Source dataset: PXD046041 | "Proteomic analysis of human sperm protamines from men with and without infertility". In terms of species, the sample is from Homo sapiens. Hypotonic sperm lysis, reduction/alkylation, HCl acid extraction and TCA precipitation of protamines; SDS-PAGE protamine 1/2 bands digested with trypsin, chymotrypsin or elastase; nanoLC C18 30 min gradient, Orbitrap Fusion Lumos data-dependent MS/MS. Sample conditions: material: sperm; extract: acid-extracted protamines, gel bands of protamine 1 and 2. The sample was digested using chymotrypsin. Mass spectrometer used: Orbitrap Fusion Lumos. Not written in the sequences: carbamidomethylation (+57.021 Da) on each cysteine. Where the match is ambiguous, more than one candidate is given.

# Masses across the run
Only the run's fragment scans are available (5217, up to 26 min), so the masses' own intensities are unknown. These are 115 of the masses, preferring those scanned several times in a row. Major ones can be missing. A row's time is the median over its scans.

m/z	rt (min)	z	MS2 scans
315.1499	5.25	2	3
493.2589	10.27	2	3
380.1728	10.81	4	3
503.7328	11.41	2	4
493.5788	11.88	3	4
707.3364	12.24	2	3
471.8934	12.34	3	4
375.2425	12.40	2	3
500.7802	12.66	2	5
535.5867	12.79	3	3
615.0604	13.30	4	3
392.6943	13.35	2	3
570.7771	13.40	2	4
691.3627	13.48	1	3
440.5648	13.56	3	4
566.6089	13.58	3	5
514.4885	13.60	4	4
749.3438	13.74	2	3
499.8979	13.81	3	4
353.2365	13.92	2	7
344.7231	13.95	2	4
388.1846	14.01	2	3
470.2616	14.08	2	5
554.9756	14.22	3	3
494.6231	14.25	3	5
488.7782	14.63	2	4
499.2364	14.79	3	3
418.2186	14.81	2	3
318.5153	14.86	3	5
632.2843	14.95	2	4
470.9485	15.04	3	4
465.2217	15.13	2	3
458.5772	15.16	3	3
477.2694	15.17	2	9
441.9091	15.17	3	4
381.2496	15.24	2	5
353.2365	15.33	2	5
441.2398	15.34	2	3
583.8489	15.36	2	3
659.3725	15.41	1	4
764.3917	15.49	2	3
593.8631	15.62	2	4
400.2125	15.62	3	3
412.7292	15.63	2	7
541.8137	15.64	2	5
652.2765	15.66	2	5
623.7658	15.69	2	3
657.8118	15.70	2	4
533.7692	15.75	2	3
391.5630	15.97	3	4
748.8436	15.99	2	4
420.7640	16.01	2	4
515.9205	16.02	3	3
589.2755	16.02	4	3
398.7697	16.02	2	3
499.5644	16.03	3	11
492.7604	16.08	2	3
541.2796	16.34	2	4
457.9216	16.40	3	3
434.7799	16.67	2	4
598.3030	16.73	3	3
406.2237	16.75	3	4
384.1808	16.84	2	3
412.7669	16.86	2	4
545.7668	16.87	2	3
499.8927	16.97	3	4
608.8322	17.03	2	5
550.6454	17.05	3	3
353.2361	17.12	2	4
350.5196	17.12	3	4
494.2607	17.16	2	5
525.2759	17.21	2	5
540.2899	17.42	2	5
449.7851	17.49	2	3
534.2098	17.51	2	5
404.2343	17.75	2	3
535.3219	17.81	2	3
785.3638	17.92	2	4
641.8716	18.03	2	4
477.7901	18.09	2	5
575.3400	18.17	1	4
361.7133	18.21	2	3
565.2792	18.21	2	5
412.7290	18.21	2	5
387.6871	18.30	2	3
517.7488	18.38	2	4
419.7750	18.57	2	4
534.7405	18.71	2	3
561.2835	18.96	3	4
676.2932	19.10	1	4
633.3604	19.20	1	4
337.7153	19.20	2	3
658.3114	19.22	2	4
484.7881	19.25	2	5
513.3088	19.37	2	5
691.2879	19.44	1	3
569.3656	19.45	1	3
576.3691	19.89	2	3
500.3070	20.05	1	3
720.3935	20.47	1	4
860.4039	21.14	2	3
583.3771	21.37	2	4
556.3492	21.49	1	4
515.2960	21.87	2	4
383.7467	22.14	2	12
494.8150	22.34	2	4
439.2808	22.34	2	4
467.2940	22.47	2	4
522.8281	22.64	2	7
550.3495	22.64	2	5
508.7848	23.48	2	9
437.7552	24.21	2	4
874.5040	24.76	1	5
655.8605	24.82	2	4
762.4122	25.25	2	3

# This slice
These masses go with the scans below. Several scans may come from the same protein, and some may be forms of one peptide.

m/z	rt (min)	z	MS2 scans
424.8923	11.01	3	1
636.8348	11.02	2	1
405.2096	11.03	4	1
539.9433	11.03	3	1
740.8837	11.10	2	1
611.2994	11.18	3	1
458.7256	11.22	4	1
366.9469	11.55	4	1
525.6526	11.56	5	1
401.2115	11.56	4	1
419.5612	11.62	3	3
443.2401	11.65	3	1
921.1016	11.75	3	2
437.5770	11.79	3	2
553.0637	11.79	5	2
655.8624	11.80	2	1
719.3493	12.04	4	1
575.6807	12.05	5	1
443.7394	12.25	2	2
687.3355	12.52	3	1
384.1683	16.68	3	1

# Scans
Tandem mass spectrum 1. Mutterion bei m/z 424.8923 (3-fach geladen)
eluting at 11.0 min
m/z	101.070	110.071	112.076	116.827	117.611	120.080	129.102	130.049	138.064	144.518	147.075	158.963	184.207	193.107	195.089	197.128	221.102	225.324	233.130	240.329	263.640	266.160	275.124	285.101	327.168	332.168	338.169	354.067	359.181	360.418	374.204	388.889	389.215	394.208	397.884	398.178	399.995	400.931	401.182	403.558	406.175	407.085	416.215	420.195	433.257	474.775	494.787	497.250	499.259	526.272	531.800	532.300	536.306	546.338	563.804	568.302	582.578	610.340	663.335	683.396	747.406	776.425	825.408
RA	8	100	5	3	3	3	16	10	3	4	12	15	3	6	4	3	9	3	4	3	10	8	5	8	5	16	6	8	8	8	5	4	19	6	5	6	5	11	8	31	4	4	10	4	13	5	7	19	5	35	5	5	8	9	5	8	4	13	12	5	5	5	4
Ions assigned: [(147.075, "y1"), (389.215, "y4"), (526.272, "y5"), (263.640, "y5^2+"), (663.335, "y6"), (332.168, "y6^2+"), (776.425, "y7"), (494.787, "y9^2+"), (568.302, "y10^2+"), (285.101, "b2"), (398.178, "b3"), (497.250, "b4"), (610.340, "b5"), (747.406, "b6"), (374.204, "b6^2+"), (563.804, "b10^2+"), (130.049, "y1-17"), (536.306, "y10-64^2+"), (221.102, "b2-64"), (433.257, "b4-64"), (546.338, "b5-64"), (683.396, "b6-64"), (403.558, "precursor-64^3+"), (266.160, "internal HK"), (275.124, "internal HH"), (101.070, "immonium Q"), (110.071, "immonium H")]
Proposed sequence: HM[+15.9949]IVIHHKGGQ (prob. 0.95)
From: Semenogelin-2 (SEMG2, Q02383)

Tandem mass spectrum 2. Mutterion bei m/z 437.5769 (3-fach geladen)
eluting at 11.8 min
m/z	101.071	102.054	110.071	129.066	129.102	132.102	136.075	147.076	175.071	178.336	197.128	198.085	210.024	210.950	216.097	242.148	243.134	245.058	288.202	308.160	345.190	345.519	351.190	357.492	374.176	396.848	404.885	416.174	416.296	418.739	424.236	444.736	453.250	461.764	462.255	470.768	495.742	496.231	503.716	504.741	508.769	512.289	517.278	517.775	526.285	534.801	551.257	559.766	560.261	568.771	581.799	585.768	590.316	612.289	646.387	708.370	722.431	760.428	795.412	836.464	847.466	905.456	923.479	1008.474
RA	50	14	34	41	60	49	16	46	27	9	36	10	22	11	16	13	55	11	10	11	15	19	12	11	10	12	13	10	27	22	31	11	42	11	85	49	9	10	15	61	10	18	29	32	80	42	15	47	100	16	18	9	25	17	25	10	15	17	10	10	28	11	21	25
Ions assigned: [(132.102, "y1"), (722.431, "b6"), (836.464, "b8"), (418.739, "b8^2+"), (462.255, "b9^2+"), (526.285, "b10^2+"), (590.316, "b11^2+"), (242.148, "y2-18"), (243.134, "y2-17"), (453.250, "b9-18^2+"), (517.278, "b10-18^2+"), (517.775, "b10-17^2+"), (581.799, "b11-17^2+"), (101.071, "immonium Q"), (110.071, "immonium H")]
Proposed sequence: KSKQHLGGSQQL (prob. 0.90)
From: Semenogelin-2 (SEMG2, Q02383)

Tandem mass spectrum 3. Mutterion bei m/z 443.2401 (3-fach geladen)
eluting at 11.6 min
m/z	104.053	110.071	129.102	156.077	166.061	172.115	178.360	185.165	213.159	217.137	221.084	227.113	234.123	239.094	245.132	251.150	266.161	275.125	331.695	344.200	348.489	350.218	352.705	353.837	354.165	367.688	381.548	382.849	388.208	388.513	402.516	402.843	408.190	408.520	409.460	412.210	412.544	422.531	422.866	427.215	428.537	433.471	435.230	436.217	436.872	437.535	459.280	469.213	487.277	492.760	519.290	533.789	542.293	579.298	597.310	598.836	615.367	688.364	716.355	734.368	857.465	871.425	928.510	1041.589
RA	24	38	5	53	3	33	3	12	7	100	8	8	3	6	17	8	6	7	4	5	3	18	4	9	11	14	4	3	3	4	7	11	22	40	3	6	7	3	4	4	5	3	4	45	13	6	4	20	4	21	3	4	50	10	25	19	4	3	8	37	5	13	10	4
Ions assigned: [(156.077, "y1"), (227.113, "y2"), (469.213, "y5"), (597.310, "y6"), (734.368, "y7"), (367.688, "y7^2+"), (871.425, "y8"), (436.217, "y8^2+"), (492.760, "y9^2+"), (542.293, "y10^2+"), (598.836, "y11^2+"), (245.132, "b2"), (344.200, "b3"), (487.277, "b9^2+"), (217.137, "a2"), (185.165, "internal IV-28"), (213.159, "internal IV"), (251.150, "internal IH"), (266.161, "internal HK"), (275.125, "internal HH"), (350.218, "internal VIH"), (388.208, "internal IHH"), (104.053, "immonium M"), (110.071, "immonium H")]
Proposed sequence: MIVIHHKGGQAH (prob. 0.90)

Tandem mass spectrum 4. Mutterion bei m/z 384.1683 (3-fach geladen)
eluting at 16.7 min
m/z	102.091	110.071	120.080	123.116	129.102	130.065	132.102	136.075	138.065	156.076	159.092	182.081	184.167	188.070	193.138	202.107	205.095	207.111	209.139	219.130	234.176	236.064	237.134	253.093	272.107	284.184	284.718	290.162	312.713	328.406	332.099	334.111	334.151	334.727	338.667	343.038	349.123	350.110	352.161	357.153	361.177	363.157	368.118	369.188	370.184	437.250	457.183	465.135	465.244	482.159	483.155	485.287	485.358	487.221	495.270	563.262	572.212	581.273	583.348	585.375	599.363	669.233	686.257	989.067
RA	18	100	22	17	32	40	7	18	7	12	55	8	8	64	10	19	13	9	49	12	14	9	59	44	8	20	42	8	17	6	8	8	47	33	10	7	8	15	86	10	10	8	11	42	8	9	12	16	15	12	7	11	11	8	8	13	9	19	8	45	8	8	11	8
Ions assigned: [(205.095, "y1"), (457.183, "y3"), (572.212, "y4"), (686.257, "y5"), (237.134, "b2"), (352.161, "b3"), (465.244, "b4"), (669.233, "y5-17"), (334.151, "b3-18"), (209.139, "a2"), (437.250, "a4"), (368.118, "internal DHD"), (482.159, "internal NDHD"), (110.071, "immonium H"), (159.092, "immonium W")]
Proposed sequence: HVDINDHDW (prob. 0.99)
From: Semenogelin-2 (SEMG2, Q02383)

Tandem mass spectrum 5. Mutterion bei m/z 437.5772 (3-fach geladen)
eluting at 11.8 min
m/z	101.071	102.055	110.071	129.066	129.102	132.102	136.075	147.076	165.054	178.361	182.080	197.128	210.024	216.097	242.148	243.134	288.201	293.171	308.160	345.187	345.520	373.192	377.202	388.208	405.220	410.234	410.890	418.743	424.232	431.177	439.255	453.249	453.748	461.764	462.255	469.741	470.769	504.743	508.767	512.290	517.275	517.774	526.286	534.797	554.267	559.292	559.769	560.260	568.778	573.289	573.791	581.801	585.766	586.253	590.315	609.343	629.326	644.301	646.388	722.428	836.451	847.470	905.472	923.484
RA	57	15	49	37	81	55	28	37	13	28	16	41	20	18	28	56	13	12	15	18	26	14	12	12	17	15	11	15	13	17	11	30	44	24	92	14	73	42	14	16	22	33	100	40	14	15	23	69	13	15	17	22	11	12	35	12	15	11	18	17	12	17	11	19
Same precursor as scan 2 and at about the same time. Shared peaks include that scan's b6, b8^2+, b9^2+, b10^2+, b11^2+ and y1.
Ions assigned: [(132.102, "y1"), (609.343, "b5"), (722.428, "b6"), (418.743, "b8^2+"), (462.255, "b9^2+"), (526.286, "b10^2+"), (590.315, "b11^2+"), (242.148, "y2-18"), (243.134, "y2-17"), (453.249, "b9-18^2+"), (453.748, "b9-17^2+"), (517.275, "b10-18^2+"), (517.774, "b10-17^2+"), (581.801, "b11-17^2+"), (101.071, "immonium Q"), (110.071, "immonium H")]
Proposed sequence: KSKQHLGGSQQL (prob. 0.99)
From: Semenogelin-2 (SEMG2, Q02383)

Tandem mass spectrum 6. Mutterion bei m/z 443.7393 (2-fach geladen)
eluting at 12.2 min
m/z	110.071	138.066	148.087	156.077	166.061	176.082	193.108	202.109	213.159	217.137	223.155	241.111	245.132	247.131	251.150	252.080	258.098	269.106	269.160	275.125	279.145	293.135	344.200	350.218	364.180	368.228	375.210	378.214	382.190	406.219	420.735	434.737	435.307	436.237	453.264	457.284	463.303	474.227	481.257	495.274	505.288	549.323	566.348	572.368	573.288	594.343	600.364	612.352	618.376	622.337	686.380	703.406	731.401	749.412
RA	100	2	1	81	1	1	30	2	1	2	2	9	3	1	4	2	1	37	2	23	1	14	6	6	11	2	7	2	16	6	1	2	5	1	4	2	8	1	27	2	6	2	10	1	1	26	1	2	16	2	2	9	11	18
Ions assigned: [(156.077, "y1"), (293.135, "y2"), (406.219, "y3"), (505.288, "y4"), (618.376, "y5"), (749.412, "y6"), (375.210, "y6^2+"), (269.106, "b2"), (382.190, "b3"), (481.257, "b4"), (594.343, "b5"), (731.401, "b6"), (138.066, "y1-18"), (275.125, "y2-18"), (364.180, "b3-18"), (241.111, "a2"), (453.264, "a4"), (566.348, "a5"), (703.406, "a6"), (434.737, "precursor-18^2+"), (213.159, "internal IV"), (217.137, "internal MI-28"), (223.155, "internal IH-28"), (245.132, "internal MI"), (251.150, "internal IH"), (344.200, "internal MIV"), (350.218, "internal VIH"), (457.284, "internal MIVI"), (463.303, "internal IVIH"), (110.071, "immonium H")]
Proposed sequence: HMIVIHH (prob. 0.99)
From: Semenogelin-2 (SEMG2, Q02383)

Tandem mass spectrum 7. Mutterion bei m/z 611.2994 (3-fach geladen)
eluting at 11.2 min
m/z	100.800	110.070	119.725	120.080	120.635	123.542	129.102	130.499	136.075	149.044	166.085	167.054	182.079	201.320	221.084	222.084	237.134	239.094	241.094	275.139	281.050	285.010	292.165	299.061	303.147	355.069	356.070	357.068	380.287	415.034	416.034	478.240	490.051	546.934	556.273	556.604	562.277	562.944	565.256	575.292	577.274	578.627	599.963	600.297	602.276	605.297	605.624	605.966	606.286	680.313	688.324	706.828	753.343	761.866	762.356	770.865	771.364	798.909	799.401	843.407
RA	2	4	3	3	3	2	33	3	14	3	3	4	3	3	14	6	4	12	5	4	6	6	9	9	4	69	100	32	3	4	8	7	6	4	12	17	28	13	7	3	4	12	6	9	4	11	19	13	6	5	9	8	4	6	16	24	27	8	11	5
Ions assigned: [(166.085, "y1"), (303.147, "y2"), (575.292, "y5"), (478.240, "y8^2+"), (706.828, "y12^2+"), (770.865, "y13^2+"), (292.165, "b2"), (275.139, "b4^2+"), (606.286, "b5"), (565.256, "b9^2+"), (761.866, "y13-18^2+"), (762.356, "y13-17^2+"), (605.297, "precursor-18^3+"), (605.624, "precursor-17^3+"), (110.070, "immonium H"), (120.080, "immonium F"), (136.075, "immonium Y"), (771.364, "y13^2+ isotope")]
Proposed sequence: YKQEGRDHDKSKGHF (prob. 0.99)
From: Semenogelin-2 (SEMG2, Q02383)

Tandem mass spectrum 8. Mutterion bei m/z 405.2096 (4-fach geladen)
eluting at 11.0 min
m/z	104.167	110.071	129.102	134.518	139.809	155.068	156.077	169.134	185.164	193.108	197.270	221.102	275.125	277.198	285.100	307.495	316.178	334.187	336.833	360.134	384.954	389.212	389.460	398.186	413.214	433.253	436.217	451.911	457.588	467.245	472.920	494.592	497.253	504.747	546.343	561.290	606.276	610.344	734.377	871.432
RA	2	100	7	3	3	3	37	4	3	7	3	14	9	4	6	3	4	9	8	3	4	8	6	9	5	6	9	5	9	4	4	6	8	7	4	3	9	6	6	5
Compared with scan 1, the neutral mass is about 345.15 Da heavier. Recurring here: scan 1's b2, b3, b4 and b5. Shifted by that mass, divided by the ion's charge: scan 1's y4 to 734.377 (y7 here), y5 to 871.432 (y8 here), y5^2+ to 436.217 (y8^2+ here), y6^2+ to 504.747 (y9^2+ here).
Ions assigned: [(156.077, "y1"), (275.125, "y5^2+"), (606.276, "y6"), (734.377, "y7"), (871.432, "y8"), (436.217, "y8^2+"), (504.747, "y9^2+"), (336.833, "y9^3+"), (561.290, "y10^2+"), (334.187, "y12^4+"), (285.100, "b2"), (398.186, "b3"), (497.253, "b4"), (610.344, "b5"), (221.102, "b2-64"), (433.253, "b4-64"), (546.343, "b5-64"), (389.212, "precursor-64^4+"), (110.071, "immonium H"), (389.460, "precursor-64^4+ isotope")]
Proposed sequence: HM[+15.9949]IVIHHKGGQAHH (prob. 0.80); else H[+15.9949]MIVIHHKGGQAHH (prob. 0.20)
From: Semenogelin-2 (SEMG2, Q02383)

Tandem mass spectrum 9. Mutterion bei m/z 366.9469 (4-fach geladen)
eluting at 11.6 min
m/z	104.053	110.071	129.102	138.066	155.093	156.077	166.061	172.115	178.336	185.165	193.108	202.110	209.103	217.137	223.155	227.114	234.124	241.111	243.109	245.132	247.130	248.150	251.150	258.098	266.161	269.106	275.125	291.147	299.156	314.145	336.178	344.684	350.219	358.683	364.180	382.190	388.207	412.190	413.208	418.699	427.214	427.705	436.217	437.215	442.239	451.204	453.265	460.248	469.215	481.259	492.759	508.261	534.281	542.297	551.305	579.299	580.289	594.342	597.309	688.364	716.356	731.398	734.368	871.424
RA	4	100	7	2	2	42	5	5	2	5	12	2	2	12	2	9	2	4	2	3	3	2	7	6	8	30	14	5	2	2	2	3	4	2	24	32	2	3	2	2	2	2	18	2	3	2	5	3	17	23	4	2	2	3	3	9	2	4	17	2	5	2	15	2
Compared with scan 3, this peptide measures about 137.06 Da heavier. Shared peaks include scan 3's y2, y5, y6, y7, y8, y8^2+, y9^2+ and y10^2+. Shifted by that mass: that scan's b2 to 382.190 (b3 here), b3 to 481.259 (b4 here).
Ions assigned: [(156.077, "y1"), (227.114, "y2"), (412.190, "y4"), (469.215, "y5"), (597.309, "y6"), (299.156, "y6^2+"), (734.368, "y7"), (871.424, "y8"), (436.217, "y8^2+"), (291.147, "y8^3+"), (492.759, "y9^2+"), (542.297, "y10^2+"), (269.106, "b2"), (382.190, "b3"), (481.259, "b4"), (594.342, "b5"), (731.398, "b6"), (138.066, "y1-18"), (209.103, "y2-18"), (427.705, "y8-17^2+"), (364.180, "b3-18"), (241.111, "a2"), (453.265, "a4"), (217.137, "internal MI-28"), (223.155, "internal IH-28"), (243.109, "internal GGQ"), (245.132, "internal MI"), (247.130, "internal HH-28"), (251.150, "internal IH"), (266.161, "internal HK"), (275.125, "internal HH"), (314.145, "internal GGQA"), (350.219, "internal VIH"), (388.207, "internal IHH"), (104.053, "immonium M"), (110.071, "immonium H")]
Proposed sequence: HMIVIHHKGGQAH (prob. 0.99)
From: Semenogelin-2 (SEMG2, Q02383)

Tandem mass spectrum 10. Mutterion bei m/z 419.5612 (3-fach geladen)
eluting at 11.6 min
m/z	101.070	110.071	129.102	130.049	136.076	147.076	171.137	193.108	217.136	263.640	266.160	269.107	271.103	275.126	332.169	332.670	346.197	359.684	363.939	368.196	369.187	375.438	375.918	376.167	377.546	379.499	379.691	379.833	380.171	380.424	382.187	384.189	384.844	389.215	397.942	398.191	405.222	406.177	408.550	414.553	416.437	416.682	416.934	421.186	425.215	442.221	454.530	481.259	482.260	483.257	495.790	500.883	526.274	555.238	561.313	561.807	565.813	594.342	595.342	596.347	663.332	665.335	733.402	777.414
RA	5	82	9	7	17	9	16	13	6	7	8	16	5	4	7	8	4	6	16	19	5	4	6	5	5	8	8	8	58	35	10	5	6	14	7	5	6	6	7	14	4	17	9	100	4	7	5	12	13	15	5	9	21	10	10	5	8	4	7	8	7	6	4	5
Compared with scan 1, the neutral mass is about 15.99 Da lighter. Recurring here: scan 1's y1, y4, y5, y5^2+, y6 and y6^2+. Shifted by that mass: scan 1's b2 to 269.107, b3 to 382.187, b4 to 481.259, b5 to 594.342.
Ions assigned: [(147.076, "y1"), (389.215, "y4"), (526.274, "y5"), (263.640, "y5^2+"), (663.332, "y6"), (332.169, "y6^2+"), (269.107, "b2"), (382.187, "b3"), (481.259, "b4"), (594.342, "b5"), (130.049, "y1-17"), (101.070, "immonium Q"), (110.071, "immonium H")]
Proposed sequence: HMIVIHHKGGQ (prob. 0.99)
From: Semenogelin-2 (SEMG2, Q02383)

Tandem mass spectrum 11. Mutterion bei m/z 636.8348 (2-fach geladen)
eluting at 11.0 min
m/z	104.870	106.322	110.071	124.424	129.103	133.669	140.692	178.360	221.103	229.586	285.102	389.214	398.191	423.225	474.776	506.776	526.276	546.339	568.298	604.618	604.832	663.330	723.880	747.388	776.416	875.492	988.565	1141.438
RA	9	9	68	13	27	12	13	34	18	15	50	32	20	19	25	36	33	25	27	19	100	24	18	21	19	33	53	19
Same neutral mass as scan 1, in a different charge state and at about the same time. Recurring here: scan 1's b2, b6, y4, y5, y6, y7 and y10^2+.
Ions assigned: [(389.214, "y4"), (526.276, "y5"), (663.330, "y6"), (776.416, "y7"), (875.492, "y8"), (988.565, "y9"), (568.298, "y10^2+"), (285.102, "b2"), (398.191, "b3"), (747.388, "b6"), (506.776, "b8^2+"), (221.103, "b2-64"), (546.339, "b5-64"), (604.832, "precursor-64^2+"), (110.071, "immonium H")]
Proposed sequence: HM[+15.9949]IVIHHKGGQ (prob. 0.90); else H[+15.9949]MIVIHHKGGQ (prob. 0.10)
From: Semenogelin-2 (SEMG2, Q02383)

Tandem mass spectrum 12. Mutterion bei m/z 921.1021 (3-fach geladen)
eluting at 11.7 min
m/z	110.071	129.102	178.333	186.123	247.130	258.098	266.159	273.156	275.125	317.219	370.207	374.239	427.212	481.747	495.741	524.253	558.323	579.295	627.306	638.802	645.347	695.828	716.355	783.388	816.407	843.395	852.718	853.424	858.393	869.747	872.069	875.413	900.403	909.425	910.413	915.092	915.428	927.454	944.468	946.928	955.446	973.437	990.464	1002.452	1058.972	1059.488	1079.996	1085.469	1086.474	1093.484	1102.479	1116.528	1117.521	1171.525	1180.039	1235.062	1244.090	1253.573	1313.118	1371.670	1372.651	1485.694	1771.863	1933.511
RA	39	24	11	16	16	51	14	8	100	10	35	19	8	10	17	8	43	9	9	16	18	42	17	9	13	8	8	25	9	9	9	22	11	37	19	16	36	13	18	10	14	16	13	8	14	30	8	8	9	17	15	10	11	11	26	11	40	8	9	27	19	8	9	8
Ions assigned: [(317.219, "y3"), (374.239, "y4"), (558.323, "y6"), (645.347, "y7"), (816.407, "y9"), (944.468, "y10"), (1059.488, "y11"), (1371.670, "y14"), (1485.694, "y15"), (1180.039, "y24^2+"), (1244.090, "y25^2+"), (875.413, "y26^3+"), (275.125, "b2"), (716.355, "b7"), (853.424, "b8"), (427.212, "b8^2+"), (990.464, "b9"), (495.741, "b9^2+"), (524.253, "b10^2+"), (638.802, "b12^2+"), (695.828, "b13^2+"), (909.425, "b17^2+"), (973.437, "b18^2+"), (1058.972, "b20^2+"), (1102.479, "b21^2+"), (927.454, "y10-17"), (1171.525, "y24-17^2+"), (1235.062, "y25-18^2+"), (627.306, "b6-18"), (1372.651, "b13-18"), (843.395, "b16-17^2+"), (900.403, "b17-18^2+"), (1093.484, "b21-18^2+"), (247.130, "a2"), (915.092, "precursor-18^3+"), (915.428, "precursor-17^3+"), (186.123, "internal KG"), (266.159, "internal HK"), (273.156, "internal SGK"), (370.207, "internal PSGK"), (110.071, "immonium H")]
Proposed sequence: HHKGGQAHHGTQNPSQDQGNSPSGKGL (prob. 0.99)
From: Semenogelin-2 (SEMG2, Q02383)

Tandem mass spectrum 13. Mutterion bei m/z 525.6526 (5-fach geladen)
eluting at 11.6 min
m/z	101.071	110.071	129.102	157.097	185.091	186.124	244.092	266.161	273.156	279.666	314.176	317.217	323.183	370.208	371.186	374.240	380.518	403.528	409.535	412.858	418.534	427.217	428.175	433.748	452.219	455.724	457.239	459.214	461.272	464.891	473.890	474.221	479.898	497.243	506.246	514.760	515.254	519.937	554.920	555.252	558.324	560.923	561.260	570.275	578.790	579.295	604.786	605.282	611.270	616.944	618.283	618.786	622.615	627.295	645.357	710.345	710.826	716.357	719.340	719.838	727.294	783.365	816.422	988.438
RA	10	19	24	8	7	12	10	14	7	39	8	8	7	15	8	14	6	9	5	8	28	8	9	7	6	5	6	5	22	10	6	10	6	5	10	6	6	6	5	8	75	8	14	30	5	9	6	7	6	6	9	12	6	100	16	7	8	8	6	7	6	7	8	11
Relative to scan 12, the neutral mass is about 137.06 Da lighter. Recurring here: scan 12's y3, y4, y6, y7 and y9. Moved by the same mass, divided by the ion's charge: that scan's b7 to 579.295 (b6 here), b8 to 716.357 (b7 here), b9^2+ to 427.217 (b8^2+ here), b10^2+ to 455.724 (b9^2+ here), b12^2+ to 570.275 (b11^2+ here).
Ions assigned: [(317.217, "y3"), (374.240, "y4"), (461.272, "y5"), (558.324, "y6"), (279.666, "y6^2+"), (645.357, "y7"), (816.422, "y9"), (266.161, "b2"), (323.183, "b3"), (579.295, "b6"), (716.357, "b7"), (427.217, "b8^2+"), (455.724, "b9^2+"), (506.246, "b10^2+"), (570.275, "b11^2+"), (380.518, "b11^3+"), (627.295, "b12^2+"), (418.534, "b12^3+"), (719.340, "b14^2+"), (479.898, "b14^3+"), (783.365, "b15^2+"), (560.923, "b16^3+"), (622.615, "b18^3+"), (314.176, "y7-18^2+"), (497.243, "b10-18^2+"), (618.283, "b12-18^2+"), (618.786, "b12-17^2+"), (710.826, "b14-17^2+"), (157.097, "internal PS-28"), (185.091, "internal PS"), (186.124, "internal KG"), (244.092, "internal QD"), (273.156, "internal SGK"), (370.208, "internal PSGK"), (428.175, "internal PSQD"), (474.221, "internal QAHH"), (101.071, "immonium Q"), (110.071, "immonium H"), (561.260, "b16^3+ isotope"), (719.838, "b14^2+ isotope")]
Proposed sequence: HKGGQAHHGTQNPSQDQGNSPSGKGL (prob. 0.99)
From: Semenogelin-2 (SEMG2, Q02383)

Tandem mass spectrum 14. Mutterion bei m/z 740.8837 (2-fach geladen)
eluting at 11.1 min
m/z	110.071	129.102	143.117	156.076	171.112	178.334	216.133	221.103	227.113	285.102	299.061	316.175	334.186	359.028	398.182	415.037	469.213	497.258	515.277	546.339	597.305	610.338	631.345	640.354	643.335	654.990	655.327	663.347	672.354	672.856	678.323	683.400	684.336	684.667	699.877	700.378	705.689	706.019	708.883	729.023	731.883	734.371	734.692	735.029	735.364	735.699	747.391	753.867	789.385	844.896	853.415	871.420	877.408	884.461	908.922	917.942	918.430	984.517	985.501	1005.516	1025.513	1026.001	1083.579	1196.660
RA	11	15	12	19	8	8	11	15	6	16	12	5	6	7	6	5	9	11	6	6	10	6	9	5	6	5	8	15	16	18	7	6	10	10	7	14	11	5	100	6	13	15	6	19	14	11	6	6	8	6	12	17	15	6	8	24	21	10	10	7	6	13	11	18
Against scan 9, this peptide measures about 15.99 Da heavier. Recurring here: scan 9's y1, y2, y5, y6, y7 and y8. Moved by the same mass: that scan's b2 to 285.102, b3 to 398.182, b4 to 497.258, b5 to 610.338, b6 to 747.391.
Ions assigned: [(156.076, "y1"), (227.113, "y2"), (469.213, "y5"), (597.305, "y6"), (734.371, "y7"), (871.420, "y8"), (984.517, "y9"), (1083.579, "y10"), (1196.660, "y11"), (672.354, "y12^2+"), (285.102, "b2"), (398.182, "b3"), (497.258, "b4"), (610.338, "b5"), (747.391, "b6"), (884.461, "b7"), (663.347, "b12^2+"), (640.354, "y12-64^2+"), (221.103, "b2-64"), (334.186, "b3-64"), (546.339, "b5-64"), (683.400, "b6-64"), (708.883, "precursor-64^2+"), (731.883, "precursor-18^2+"), (110.071, "immonium H"), (672.856, "y12^2+ isotope")]
Proposed sequence: HM[+15.9949]IVIHHKGGQAH (prob. 0.95)
From: Semenogelin-2 (SEMG2, Q02383)

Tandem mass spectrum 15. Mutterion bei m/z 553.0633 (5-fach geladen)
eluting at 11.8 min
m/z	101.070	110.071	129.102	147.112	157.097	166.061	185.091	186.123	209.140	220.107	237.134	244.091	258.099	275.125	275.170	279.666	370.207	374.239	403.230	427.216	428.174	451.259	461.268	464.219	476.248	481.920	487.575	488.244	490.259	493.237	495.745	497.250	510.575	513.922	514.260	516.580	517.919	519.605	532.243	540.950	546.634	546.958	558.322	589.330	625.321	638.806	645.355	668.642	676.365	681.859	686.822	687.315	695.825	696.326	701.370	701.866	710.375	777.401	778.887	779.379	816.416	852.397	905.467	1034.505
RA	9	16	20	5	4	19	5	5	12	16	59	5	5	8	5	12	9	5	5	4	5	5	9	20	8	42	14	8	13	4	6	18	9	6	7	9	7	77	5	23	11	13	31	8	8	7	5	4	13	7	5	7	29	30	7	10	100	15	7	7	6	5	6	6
The same neutral mass as scan 12, at another charge and at about the same time. Recurring here: scan 12's b8^2+, b9^2+, b12^2+, b13^2+, y4, y6, y7 and y9.
Ions assigned: [(374.239, "y4"), (461.268, "y5"), (558.322, "y6"), (279.666, "y6^2+"), (645.355, "y7"), (816.416, "y9"), (275.125, "b2"), (427.216, "b8^2+"), (495.745, "b9^2+"), (638.806, "b12^2+"), (695.825, "b13^2+"), (464.219, "b13^3+"), (686.822, "b13-18^2+"), (687.315, "b13-17^2+"), (101.070, "immonium Q"), (110.071, "immonium H"), (696.326, "b13^2+ isotope")]
Proposed sequence: HHKGGQAHHGTQNPSQDQGNSPSGKGL (prob. 0.90)
From: Semenogelin-2 (SEMG2, Q02383)

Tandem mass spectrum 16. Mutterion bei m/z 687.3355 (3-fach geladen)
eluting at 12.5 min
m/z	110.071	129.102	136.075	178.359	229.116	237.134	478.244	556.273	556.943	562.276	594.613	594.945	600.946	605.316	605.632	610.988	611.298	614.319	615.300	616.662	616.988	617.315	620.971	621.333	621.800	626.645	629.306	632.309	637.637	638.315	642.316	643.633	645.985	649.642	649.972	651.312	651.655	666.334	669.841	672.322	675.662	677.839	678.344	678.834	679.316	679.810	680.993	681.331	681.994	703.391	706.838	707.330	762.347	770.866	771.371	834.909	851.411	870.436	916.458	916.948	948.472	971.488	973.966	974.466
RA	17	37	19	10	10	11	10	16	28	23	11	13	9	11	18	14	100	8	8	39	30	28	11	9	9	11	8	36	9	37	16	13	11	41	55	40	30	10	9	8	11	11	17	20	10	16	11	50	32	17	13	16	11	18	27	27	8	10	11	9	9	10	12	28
Against scan 7, this peptide measures about 228.11 Da heavier. Shared peaks include scan 7's y8^2+, y12^2+ and y13^2+. Shifted by that mass, divided by the ion's charge: scan 7's b9^2+ to 679.316 (b11^2+ here).
Ions assigned: [(703.391, "y6"), (478.244, "y8^2+"), (642.316, "y11^2+"), (706.838, "y12^2+"), (770.866, "y13^2+"), (834.909, "y14^2+"), (556.943, "y14^3+"), (916.458, "y15^2+"), (611.298, "y15^3+"), (973.966, "y16^2+"), (649.642, "y16^3+"), (229.116, "b2"), (621.800, "b10^2+"), (679.316, "b11^2+"), (762.347, "y13-17^2+"), (870.436, "b15-18^2+"), (681.331, "precursor-18^3+"), (110.071, "immonium H"), (136.075, "immonium Y"), (649.972, "y16^3+ isotope"), (771.371, "y13^2+ isotope")]
Proposed sequence: LN[+0.9840]YKQEGRDHDKSKGHF (prob. 0.98)
From: Semenogelin-2 (SEMG2, Q02383)

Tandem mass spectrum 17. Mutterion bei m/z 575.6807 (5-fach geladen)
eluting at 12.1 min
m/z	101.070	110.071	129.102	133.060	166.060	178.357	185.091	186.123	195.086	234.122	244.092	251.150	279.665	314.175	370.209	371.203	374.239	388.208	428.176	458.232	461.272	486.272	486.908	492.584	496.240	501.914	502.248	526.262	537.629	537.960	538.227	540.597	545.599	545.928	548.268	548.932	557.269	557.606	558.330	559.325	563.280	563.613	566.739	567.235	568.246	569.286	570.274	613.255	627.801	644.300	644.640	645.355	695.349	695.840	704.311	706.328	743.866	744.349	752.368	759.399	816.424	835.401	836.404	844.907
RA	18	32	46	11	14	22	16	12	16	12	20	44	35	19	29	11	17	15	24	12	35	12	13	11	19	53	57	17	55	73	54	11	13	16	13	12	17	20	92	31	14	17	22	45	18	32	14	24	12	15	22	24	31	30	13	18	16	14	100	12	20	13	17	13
Against scan 12, the neutral mass is about 113.08 Da heavier. Recurring here: that scan's y4, y6, y7 and y9. Moved by the same mass, divided by the ion's charge: that scan's b2 to 388.208 (b3 here), b12^2+ to 695.349 (b13^2+ here), b13^2+ to 752.368 (b14^2+ here).
Ions assigned: [(374.239, "y4"), (461.272, "y5"), (558.330, "y6"), (279.665, "y6^2+"), (645.355, "y7"), (759.399, "y8"), (816.424, "y9"), (706.328, "y21^3+"), (251.150, "b2"), (388.208, "b3"), (695.349, "b13^2+"), (752.368, "b14^2+"), (501.914, "b14^3+"), (563.280, "b16^3+"), (644.300, "b18^3+"), (314.175, "y7-18^2+"), (835.401, "b16-18^2+"), (370.209, "internal PSGK"), (371.203, "internal KGGQ"), (428.176, "internal PSQD"), (613.255, "internal PSQDQG"), (101.070, "immonium Q"), (110.071, "immonium H"), (502.248, "b14^3+ isotope"), (563.613, "b16^3+ isotope"), (644.640, "b18^3+ isotope")]
Proposed sequence: IHHKGGQAHHGTQNPSQDQGNSPSGKGL (prob. 0.90)
From: Semenogelin-2 (SEMG2, Q02383)

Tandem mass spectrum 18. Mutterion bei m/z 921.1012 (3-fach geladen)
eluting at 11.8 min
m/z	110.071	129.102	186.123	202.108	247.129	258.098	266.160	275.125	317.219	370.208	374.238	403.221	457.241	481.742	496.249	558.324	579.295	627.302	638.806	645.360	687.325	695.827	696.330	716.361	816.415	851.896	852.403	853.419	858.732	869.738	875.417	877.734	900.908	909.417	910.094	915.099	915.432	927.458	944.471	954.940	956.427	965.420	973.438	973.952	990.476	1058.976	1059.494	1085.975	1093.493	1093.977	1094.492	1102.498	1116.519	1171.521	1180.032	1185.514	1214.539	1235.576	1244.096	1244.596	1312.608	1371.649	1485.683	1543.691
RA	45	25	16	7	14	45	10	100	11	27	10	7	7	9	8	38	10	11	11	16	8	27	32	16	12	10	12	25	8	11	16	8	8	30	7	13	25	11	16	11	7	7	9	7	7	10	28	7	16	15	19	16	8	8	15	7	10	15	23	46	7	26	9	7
The same neutral mass as scan 15, in a different charge state and at about the same time. The peaks in common include that scan's b2, b12^2+, b13^2+, y4, y6, y7 and y9.
Ions assigned: [(317.219, "y3"), (374.238, "y4"), (558.324, "y6"), (645.360, "y7"), (816.415, "y9"), (944.471, "y10"), (1059.494, "y11"), (1371.649, "y14"), (1485.683, "y15"), (954.940, "y19^2+"), (1180.032, "y24^2+"), (1244.096, "y25^2+"), (1312.608, "y26^2+"), (875.417, "y26^3+"), (275.125, "b2"), (403.221, "b3"), (716.361, "b7"), (853.419, "b8"), (990.476, "b9"), (638.806, "b12^2+"), (695.827, "b13^2+"), (851.896, "b16^2+"), (909.417, "b17^2+"), (973.438, "b18^2+"), (1058.976, "b20^2+"), (1102.498, "b21^2+"), (927.458, "y10-17"), (1171.521, "y24-17^2+"), (1235.576, "y25-17^2+"), (627.302, "b6-18"), (687.325, "b13-17^2+"), (900.908, "b17-17^2+"), (1093.493, "b21-18^2+"), (1093.977, "b21-17^2+"), (1185.514, "b23-18^2+"), (1214.539, "b24-17^2+"), (247.129, "a2"), (915.099, "precursor-18^3+"), (915.432, "precursor-17^3+"), (186.123, "internal KG"), (266.160, "internal HK"), (370.208, "internal PSGK"), (110.071, "immonium H"), (696.330, "b13^2+ isotope"), (852.403, "b16^2+ isotope"), (1244.596, "y25^2+ isotope")]
Proposed sequence: HHKGGQAHHGTQNPSQDQGNSPSGKGL (prob. 0.99)
From: Semenogelin-2 (SEMG2, Q02383)

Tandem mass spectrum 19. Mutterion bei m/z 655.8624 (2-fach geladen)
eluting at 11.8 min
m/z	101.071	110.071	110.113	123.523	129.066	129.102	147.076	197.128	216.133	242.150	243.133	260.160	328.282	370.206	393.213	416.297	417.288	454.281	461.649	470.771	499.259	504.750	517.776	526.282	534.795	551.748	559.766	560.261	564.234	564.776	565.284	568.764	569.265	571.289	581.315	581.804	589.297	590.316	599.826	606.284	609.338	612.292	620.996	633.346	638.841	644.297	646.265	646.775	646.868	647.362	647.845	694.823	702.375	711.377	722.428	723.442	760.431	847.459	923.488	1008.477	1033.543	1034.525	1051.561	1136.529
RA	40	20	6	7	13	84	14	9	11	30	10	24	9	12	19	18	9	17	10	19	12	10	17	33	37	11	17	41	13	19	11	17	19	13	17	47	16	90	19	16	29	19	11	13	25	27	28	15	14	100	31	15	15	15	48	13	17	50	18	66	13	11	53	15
Same neutral mass as scan 5, at another charge and at about the same time. Shared peaks include scan 5's b5, b6, b10^2+ and b11^2+.
Ions assigned: [(260.160, "y2"), (589.297, "y6"), (702.375, "y7"), (216.133, "b2"), (609.338, "b5"), (722.428, "b6"), (923.488, "b9"), (1051.561, "b10"), (526.282, "b10^2+"), (590.316, "b11^2+"), (242.150, "y2-18"), (243.133, "y2-17"), (370.206, "y3-18"), (571.289, "y6-18"), (454.281, "b4-18"), (1033.543, "b10-18"), (1034.525, "b10-17"), (517.776, "b10-17^2+"), (581.315, "b11-18^2+"), (581.804, "b11-17^2+"), (101.071, "immonium Q"), (110.071, "immonium H")]
Proposed sequence: KSKQHLGGSQQL (prob. 0.99)
From: Semenogelin-2 (SEMG2, Q02383)

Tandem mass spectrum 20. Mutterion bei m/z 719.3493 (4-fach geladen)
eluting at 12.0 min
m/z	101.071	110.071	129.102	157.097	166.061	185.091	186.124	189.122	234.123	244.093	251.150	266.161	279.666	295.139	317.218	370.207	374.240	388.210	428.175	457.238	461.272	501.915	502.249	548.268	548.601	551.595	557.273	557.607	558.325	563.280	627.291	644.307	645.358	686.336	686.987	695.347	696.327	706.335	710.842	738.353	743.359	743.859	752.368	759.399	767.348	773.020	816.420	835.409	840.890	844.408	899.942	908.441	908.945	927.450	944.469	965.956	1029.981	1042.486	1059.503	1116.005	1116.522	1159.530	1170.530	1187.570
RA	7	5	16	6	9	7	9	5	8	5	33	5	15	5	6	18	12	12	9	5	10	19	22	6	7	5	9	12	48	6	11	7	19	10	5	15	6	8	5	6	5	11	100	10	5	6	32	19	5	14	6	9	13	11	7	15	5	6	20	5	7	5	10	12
The same neutral mass as scan 17, in a different charge state and at about the same time. The peaks in common include scan 17's y4, y5, y6, y6^2+, y7, y8, y9 and y21^3+.
Ions assigned: [(189.122, "y2"), (317.218, "y3"), (374.240, "y4"), (461.272, "y5"), (558.325, "y6"), (279.666, "y6^2+"), (645.358, "y7"), (759.399, "y8"), (816.420, "y9"), (944.469, "y10"), (1059.503, "y11"), (1187.570, "y12"), (686.336, "y14^2+"), (743.359, "y15^2+"), (706.335, "y21^3+"), (251.150, "b2"), (388.210, "b3"), (695.347, "b13^2+"), (752.368, "b14^2+"), (501.915, "b14^3+"), (844.408, "b16^2+"), (563.280, "b16^3+"), (908.441, "b17^2+"), (965.956, "b18^2+"), (644.307, "b18^3+"), (1029.981, "b19^2+"), (686.987, "b19^3+"), (773.020, "b22^3+"), (927.450, "y10-17"), (1042.486, "y11-17"), (1170.530, "y12-17"), (743.859, "b14-17^2+"), (835.409, "b16-18^2+"), (157.097, "internal PS-28"), (185.091, "internal PS"), (186.124, "internal KG"), (244.093, "internal QD"), (266.161, "internal HK"), (370.207, "internal PSGK"), (428.175, "internal PSQD"), (101.071, "immonium Q"), (110.071, "immonium H"), (502.249, "b14^3+ isotope"), (908.945, "b17^2+ isotope")]
Proposed sequence: IHHKGGQAHHGTQNPSQDQGNSPSGKGL (prob. 0.99)
From: Semenogelin-2 (SEMG2, Q02383)

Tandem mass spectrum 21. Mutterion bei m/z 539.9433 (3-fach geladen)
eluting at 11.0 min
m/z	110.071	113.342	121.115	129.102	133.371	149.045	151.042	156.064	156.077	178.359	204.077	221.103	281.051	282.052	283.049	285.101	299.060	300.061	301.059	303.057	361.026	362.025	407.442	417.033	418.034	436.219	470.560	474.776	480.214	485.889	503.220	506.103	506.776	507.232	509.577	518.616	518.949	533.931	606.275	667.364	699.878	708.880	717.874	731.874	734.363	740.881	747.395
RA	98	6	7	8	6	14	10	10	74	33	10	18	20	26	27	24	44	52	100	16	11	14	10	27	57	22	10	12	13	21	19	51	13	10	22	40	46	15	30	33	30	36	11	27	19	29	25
Against scan 14, the neutral mass is about 137.06 Da heavier. The peaks in common include that scan's b2, b6 and y1. Shifted by that mass, divided by the ion's charge: scan 14's b12^2+ to 731.874 (b13^2+ here), y5 to 606.275 (y6 here), y6 to 734.363 (y7 here), y12^2+ to 740.881 (y13^2+ here).
Ions assigned: [(156.077, "y1"), (606.275, "y6"), (734.363, "y7"), (436.219, "y8^2+"), (667.364, "y12^2+"), (740.881, "y13^2+"), (285.101, "b2"), (747.395, "b6"), (506.776, "b8^2+"), (731.874, "b13^2+"), (708.880, "y13-64^2+"), (221.103, "b2-64"), (533.931, "precursor-18^3+"), (110.071, "immonium H")]
Proposed sequence: HM[+15.9949]IVIHHKGGQAHH (prob. 0.85); else another sequence or form (prob. 0.15)
From: Semenogelin-2 (SEMG2, Q02383)

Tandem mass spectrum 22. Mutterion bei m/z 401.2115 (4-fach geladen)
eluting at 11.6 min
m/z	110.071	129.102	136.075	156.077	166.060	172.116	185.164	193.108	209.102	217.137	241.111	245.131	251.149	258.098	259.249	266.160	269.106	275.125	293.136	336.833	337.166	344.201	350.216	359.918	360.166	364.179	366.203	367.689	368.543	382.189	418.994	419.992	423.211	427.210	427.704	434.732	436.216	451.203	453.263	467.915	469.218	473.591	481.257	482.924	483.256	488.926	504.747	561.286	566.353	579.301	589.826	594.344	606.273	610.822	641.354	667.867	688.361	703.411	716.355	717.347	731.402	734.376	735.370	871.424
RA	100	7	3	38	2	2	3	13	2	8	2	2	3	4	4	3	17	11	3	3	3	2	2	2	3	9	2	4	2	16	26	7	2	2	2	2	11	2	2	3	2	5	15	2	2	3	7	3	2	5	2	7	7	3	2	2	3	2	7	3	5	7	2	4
Relative to scan 21, this peptide measures about 15.99 Da lighter. Shared peaks include that scan's y1, y6, y7 and y8^2+. Shifted by that mass: that scan's b2 to 269.106, b6 to 731.402.
Ions assigned: [(156.077, "y1"), (293.136, "y2"), (275.125, "y5^2+"), (606.273, "y6"), (734.376, "y7"), (367.689, "y7^2+"), (871.424, "y8"), (436.216, "y8^2+"), (504.747, "y9^2+"), (336.833, "y9^3+"), (561.286, "y10^2+"), (610.822, "y11^2+"), (488.926, "y13^3+"), (269.106, "b2"), (382.189, "b3"), (481.257, "b4"), (594.344, "b5"), (731.402, "b6"), (366.203, "b6^2+"), (434.732, "b7^2+"), (482.924, "b13^3+"), (717.347, "y7-17"), (427.704, "y8-17^2+"), (241.111, "a2"), (453.263, "a4"), (703.411, "a6"), (209.102, "internal AH"), (217.137, "internal MI-28"), (245.131, "internal MI"), (251.149, "internal IH"), (266.160, "internal HK"), (344.201, "internal MIV"), (350.216, "internal VIH"), (110.071, "immonium H"), (337.166, "y9^3+ isotope"), (483.256, "b13^3+ isotope")]
Proposed sequence: HMIVIHHKGGQAHH (prob. 0.99)
From: Semenogelin-2 (SEMG2, Q02383)

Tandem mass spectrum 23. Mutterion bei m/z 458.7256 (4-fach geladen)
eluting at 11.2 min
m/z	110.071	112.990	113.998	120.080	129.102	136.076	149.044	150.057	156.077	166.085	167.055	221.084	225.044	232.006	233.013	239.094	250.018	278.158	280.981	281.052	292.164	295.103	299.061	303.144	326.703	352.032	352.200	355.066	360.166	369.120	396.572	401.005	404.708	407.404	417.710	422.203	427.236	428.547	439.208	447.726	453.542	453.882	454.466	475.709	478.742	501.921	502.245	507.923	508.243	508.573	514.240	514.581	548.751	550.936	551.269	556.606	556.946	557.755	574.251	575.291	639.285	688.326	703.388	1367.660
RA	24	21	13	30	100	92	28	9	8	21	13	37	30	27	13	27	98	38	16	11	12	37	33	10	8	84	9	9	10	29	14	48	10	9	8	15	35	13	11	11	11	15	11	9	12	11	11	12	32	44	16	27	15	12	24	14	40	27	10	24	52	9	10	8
The same neutral mass as scan 7, in a different charge state and at about the same time. Shared peaks include that scan's b2, y1, y2 and y5.
Ions assigned: [(166.085, "y1"), (303.144, "y2"), (360.166, "y3"), (575.291, "y5"), (703.388, "y6"), (352.200, "y6^2+"), (428.547, "y11^3+"), (514.240, "y13^3+"), (556.946, "y14^3+"), (292.164, "b2"), (439.208, "b7^2+"), (454.466, "precursor-17^4+"), (110.071, "immonium H"), (120.080, "immonium F"), (136.076, "immonium Y")]
Proposed sequence: YKQEGRDHDKSKGHF (prob. 0.98)
From: Semenogelin-2 (SEMG2, Q02383)

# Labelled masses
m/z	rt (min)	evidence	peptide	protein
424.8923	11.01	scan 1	HM[+15.9949]IVIHHKGGQ	SEMG2
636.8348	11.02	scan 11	HM[+15.9949]IVIHHKGGQ (site uncertain)	SEMG2
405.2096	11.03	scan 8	HM[+15.9949]IVIHHKGGQAHH (site uncertain)	SEMG2
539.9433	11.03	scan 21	HM[+15.9949]IVIHHKGGQAHH	SEMG2
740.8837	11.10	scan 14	HM[+15.9949]IVIHHKGGQAH	SEMG2
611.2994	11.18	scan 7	YKQEGRDHDKSKGHF	SEMG2
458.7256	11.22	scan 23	YKQEGRDHDKSKGHF	SEMG2
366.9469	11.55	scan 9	HMIVIHHKGGQAH	SEMG2
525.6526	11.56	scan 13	HKGGQAHHGTQNPSQDQGNSPSGKGL	SEMG2
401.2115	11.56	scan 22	HMIVIHHKGGQAHH	SEMG2
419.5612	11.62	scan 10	HMIVIHHKGGQ	SEMG2
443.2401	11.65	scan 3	MIVIHHKGGQAH	-
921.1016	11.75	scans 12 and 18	HHKGGQAHHGTQNPSQDQGNSPSGKGL	SEMG2
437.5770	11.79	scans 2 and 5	KSKQHLGGSQQL	SEMG2
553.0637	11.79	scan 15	HHKGGQAHHGTQNPSQDQGNSPSGKGL	SEMG2
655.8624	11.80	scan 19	KSKQHLGGSQQL	SEMG2
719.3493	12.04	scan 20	IHHKGGQAHHGTQNPSQDQGNSPSGKGL	SEMG2
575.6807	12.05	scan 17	IHHKGGQAHHGTQNPSQDQGNSPSGKGL	SEMG2
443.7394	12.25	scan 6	HMIVIHH	SEMG2
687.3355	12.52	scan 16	LN[+0.9840]YKQEGRDHDKSKGHF	SEMG2
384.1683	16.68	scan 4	HVDINDHDW	SEMG2

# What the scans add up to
- Scans 1, 2, 4, 5, 6, 7, 8, 9, 10, 11, 12, 13, 14, 15, 16, 17, 18, 19, 20, 21, 22 and 23: 11 peptides of Semenogelin-2 (SEMG2, Q02383). These scans cover residues 70-78 and 95-155 of its 582 residues.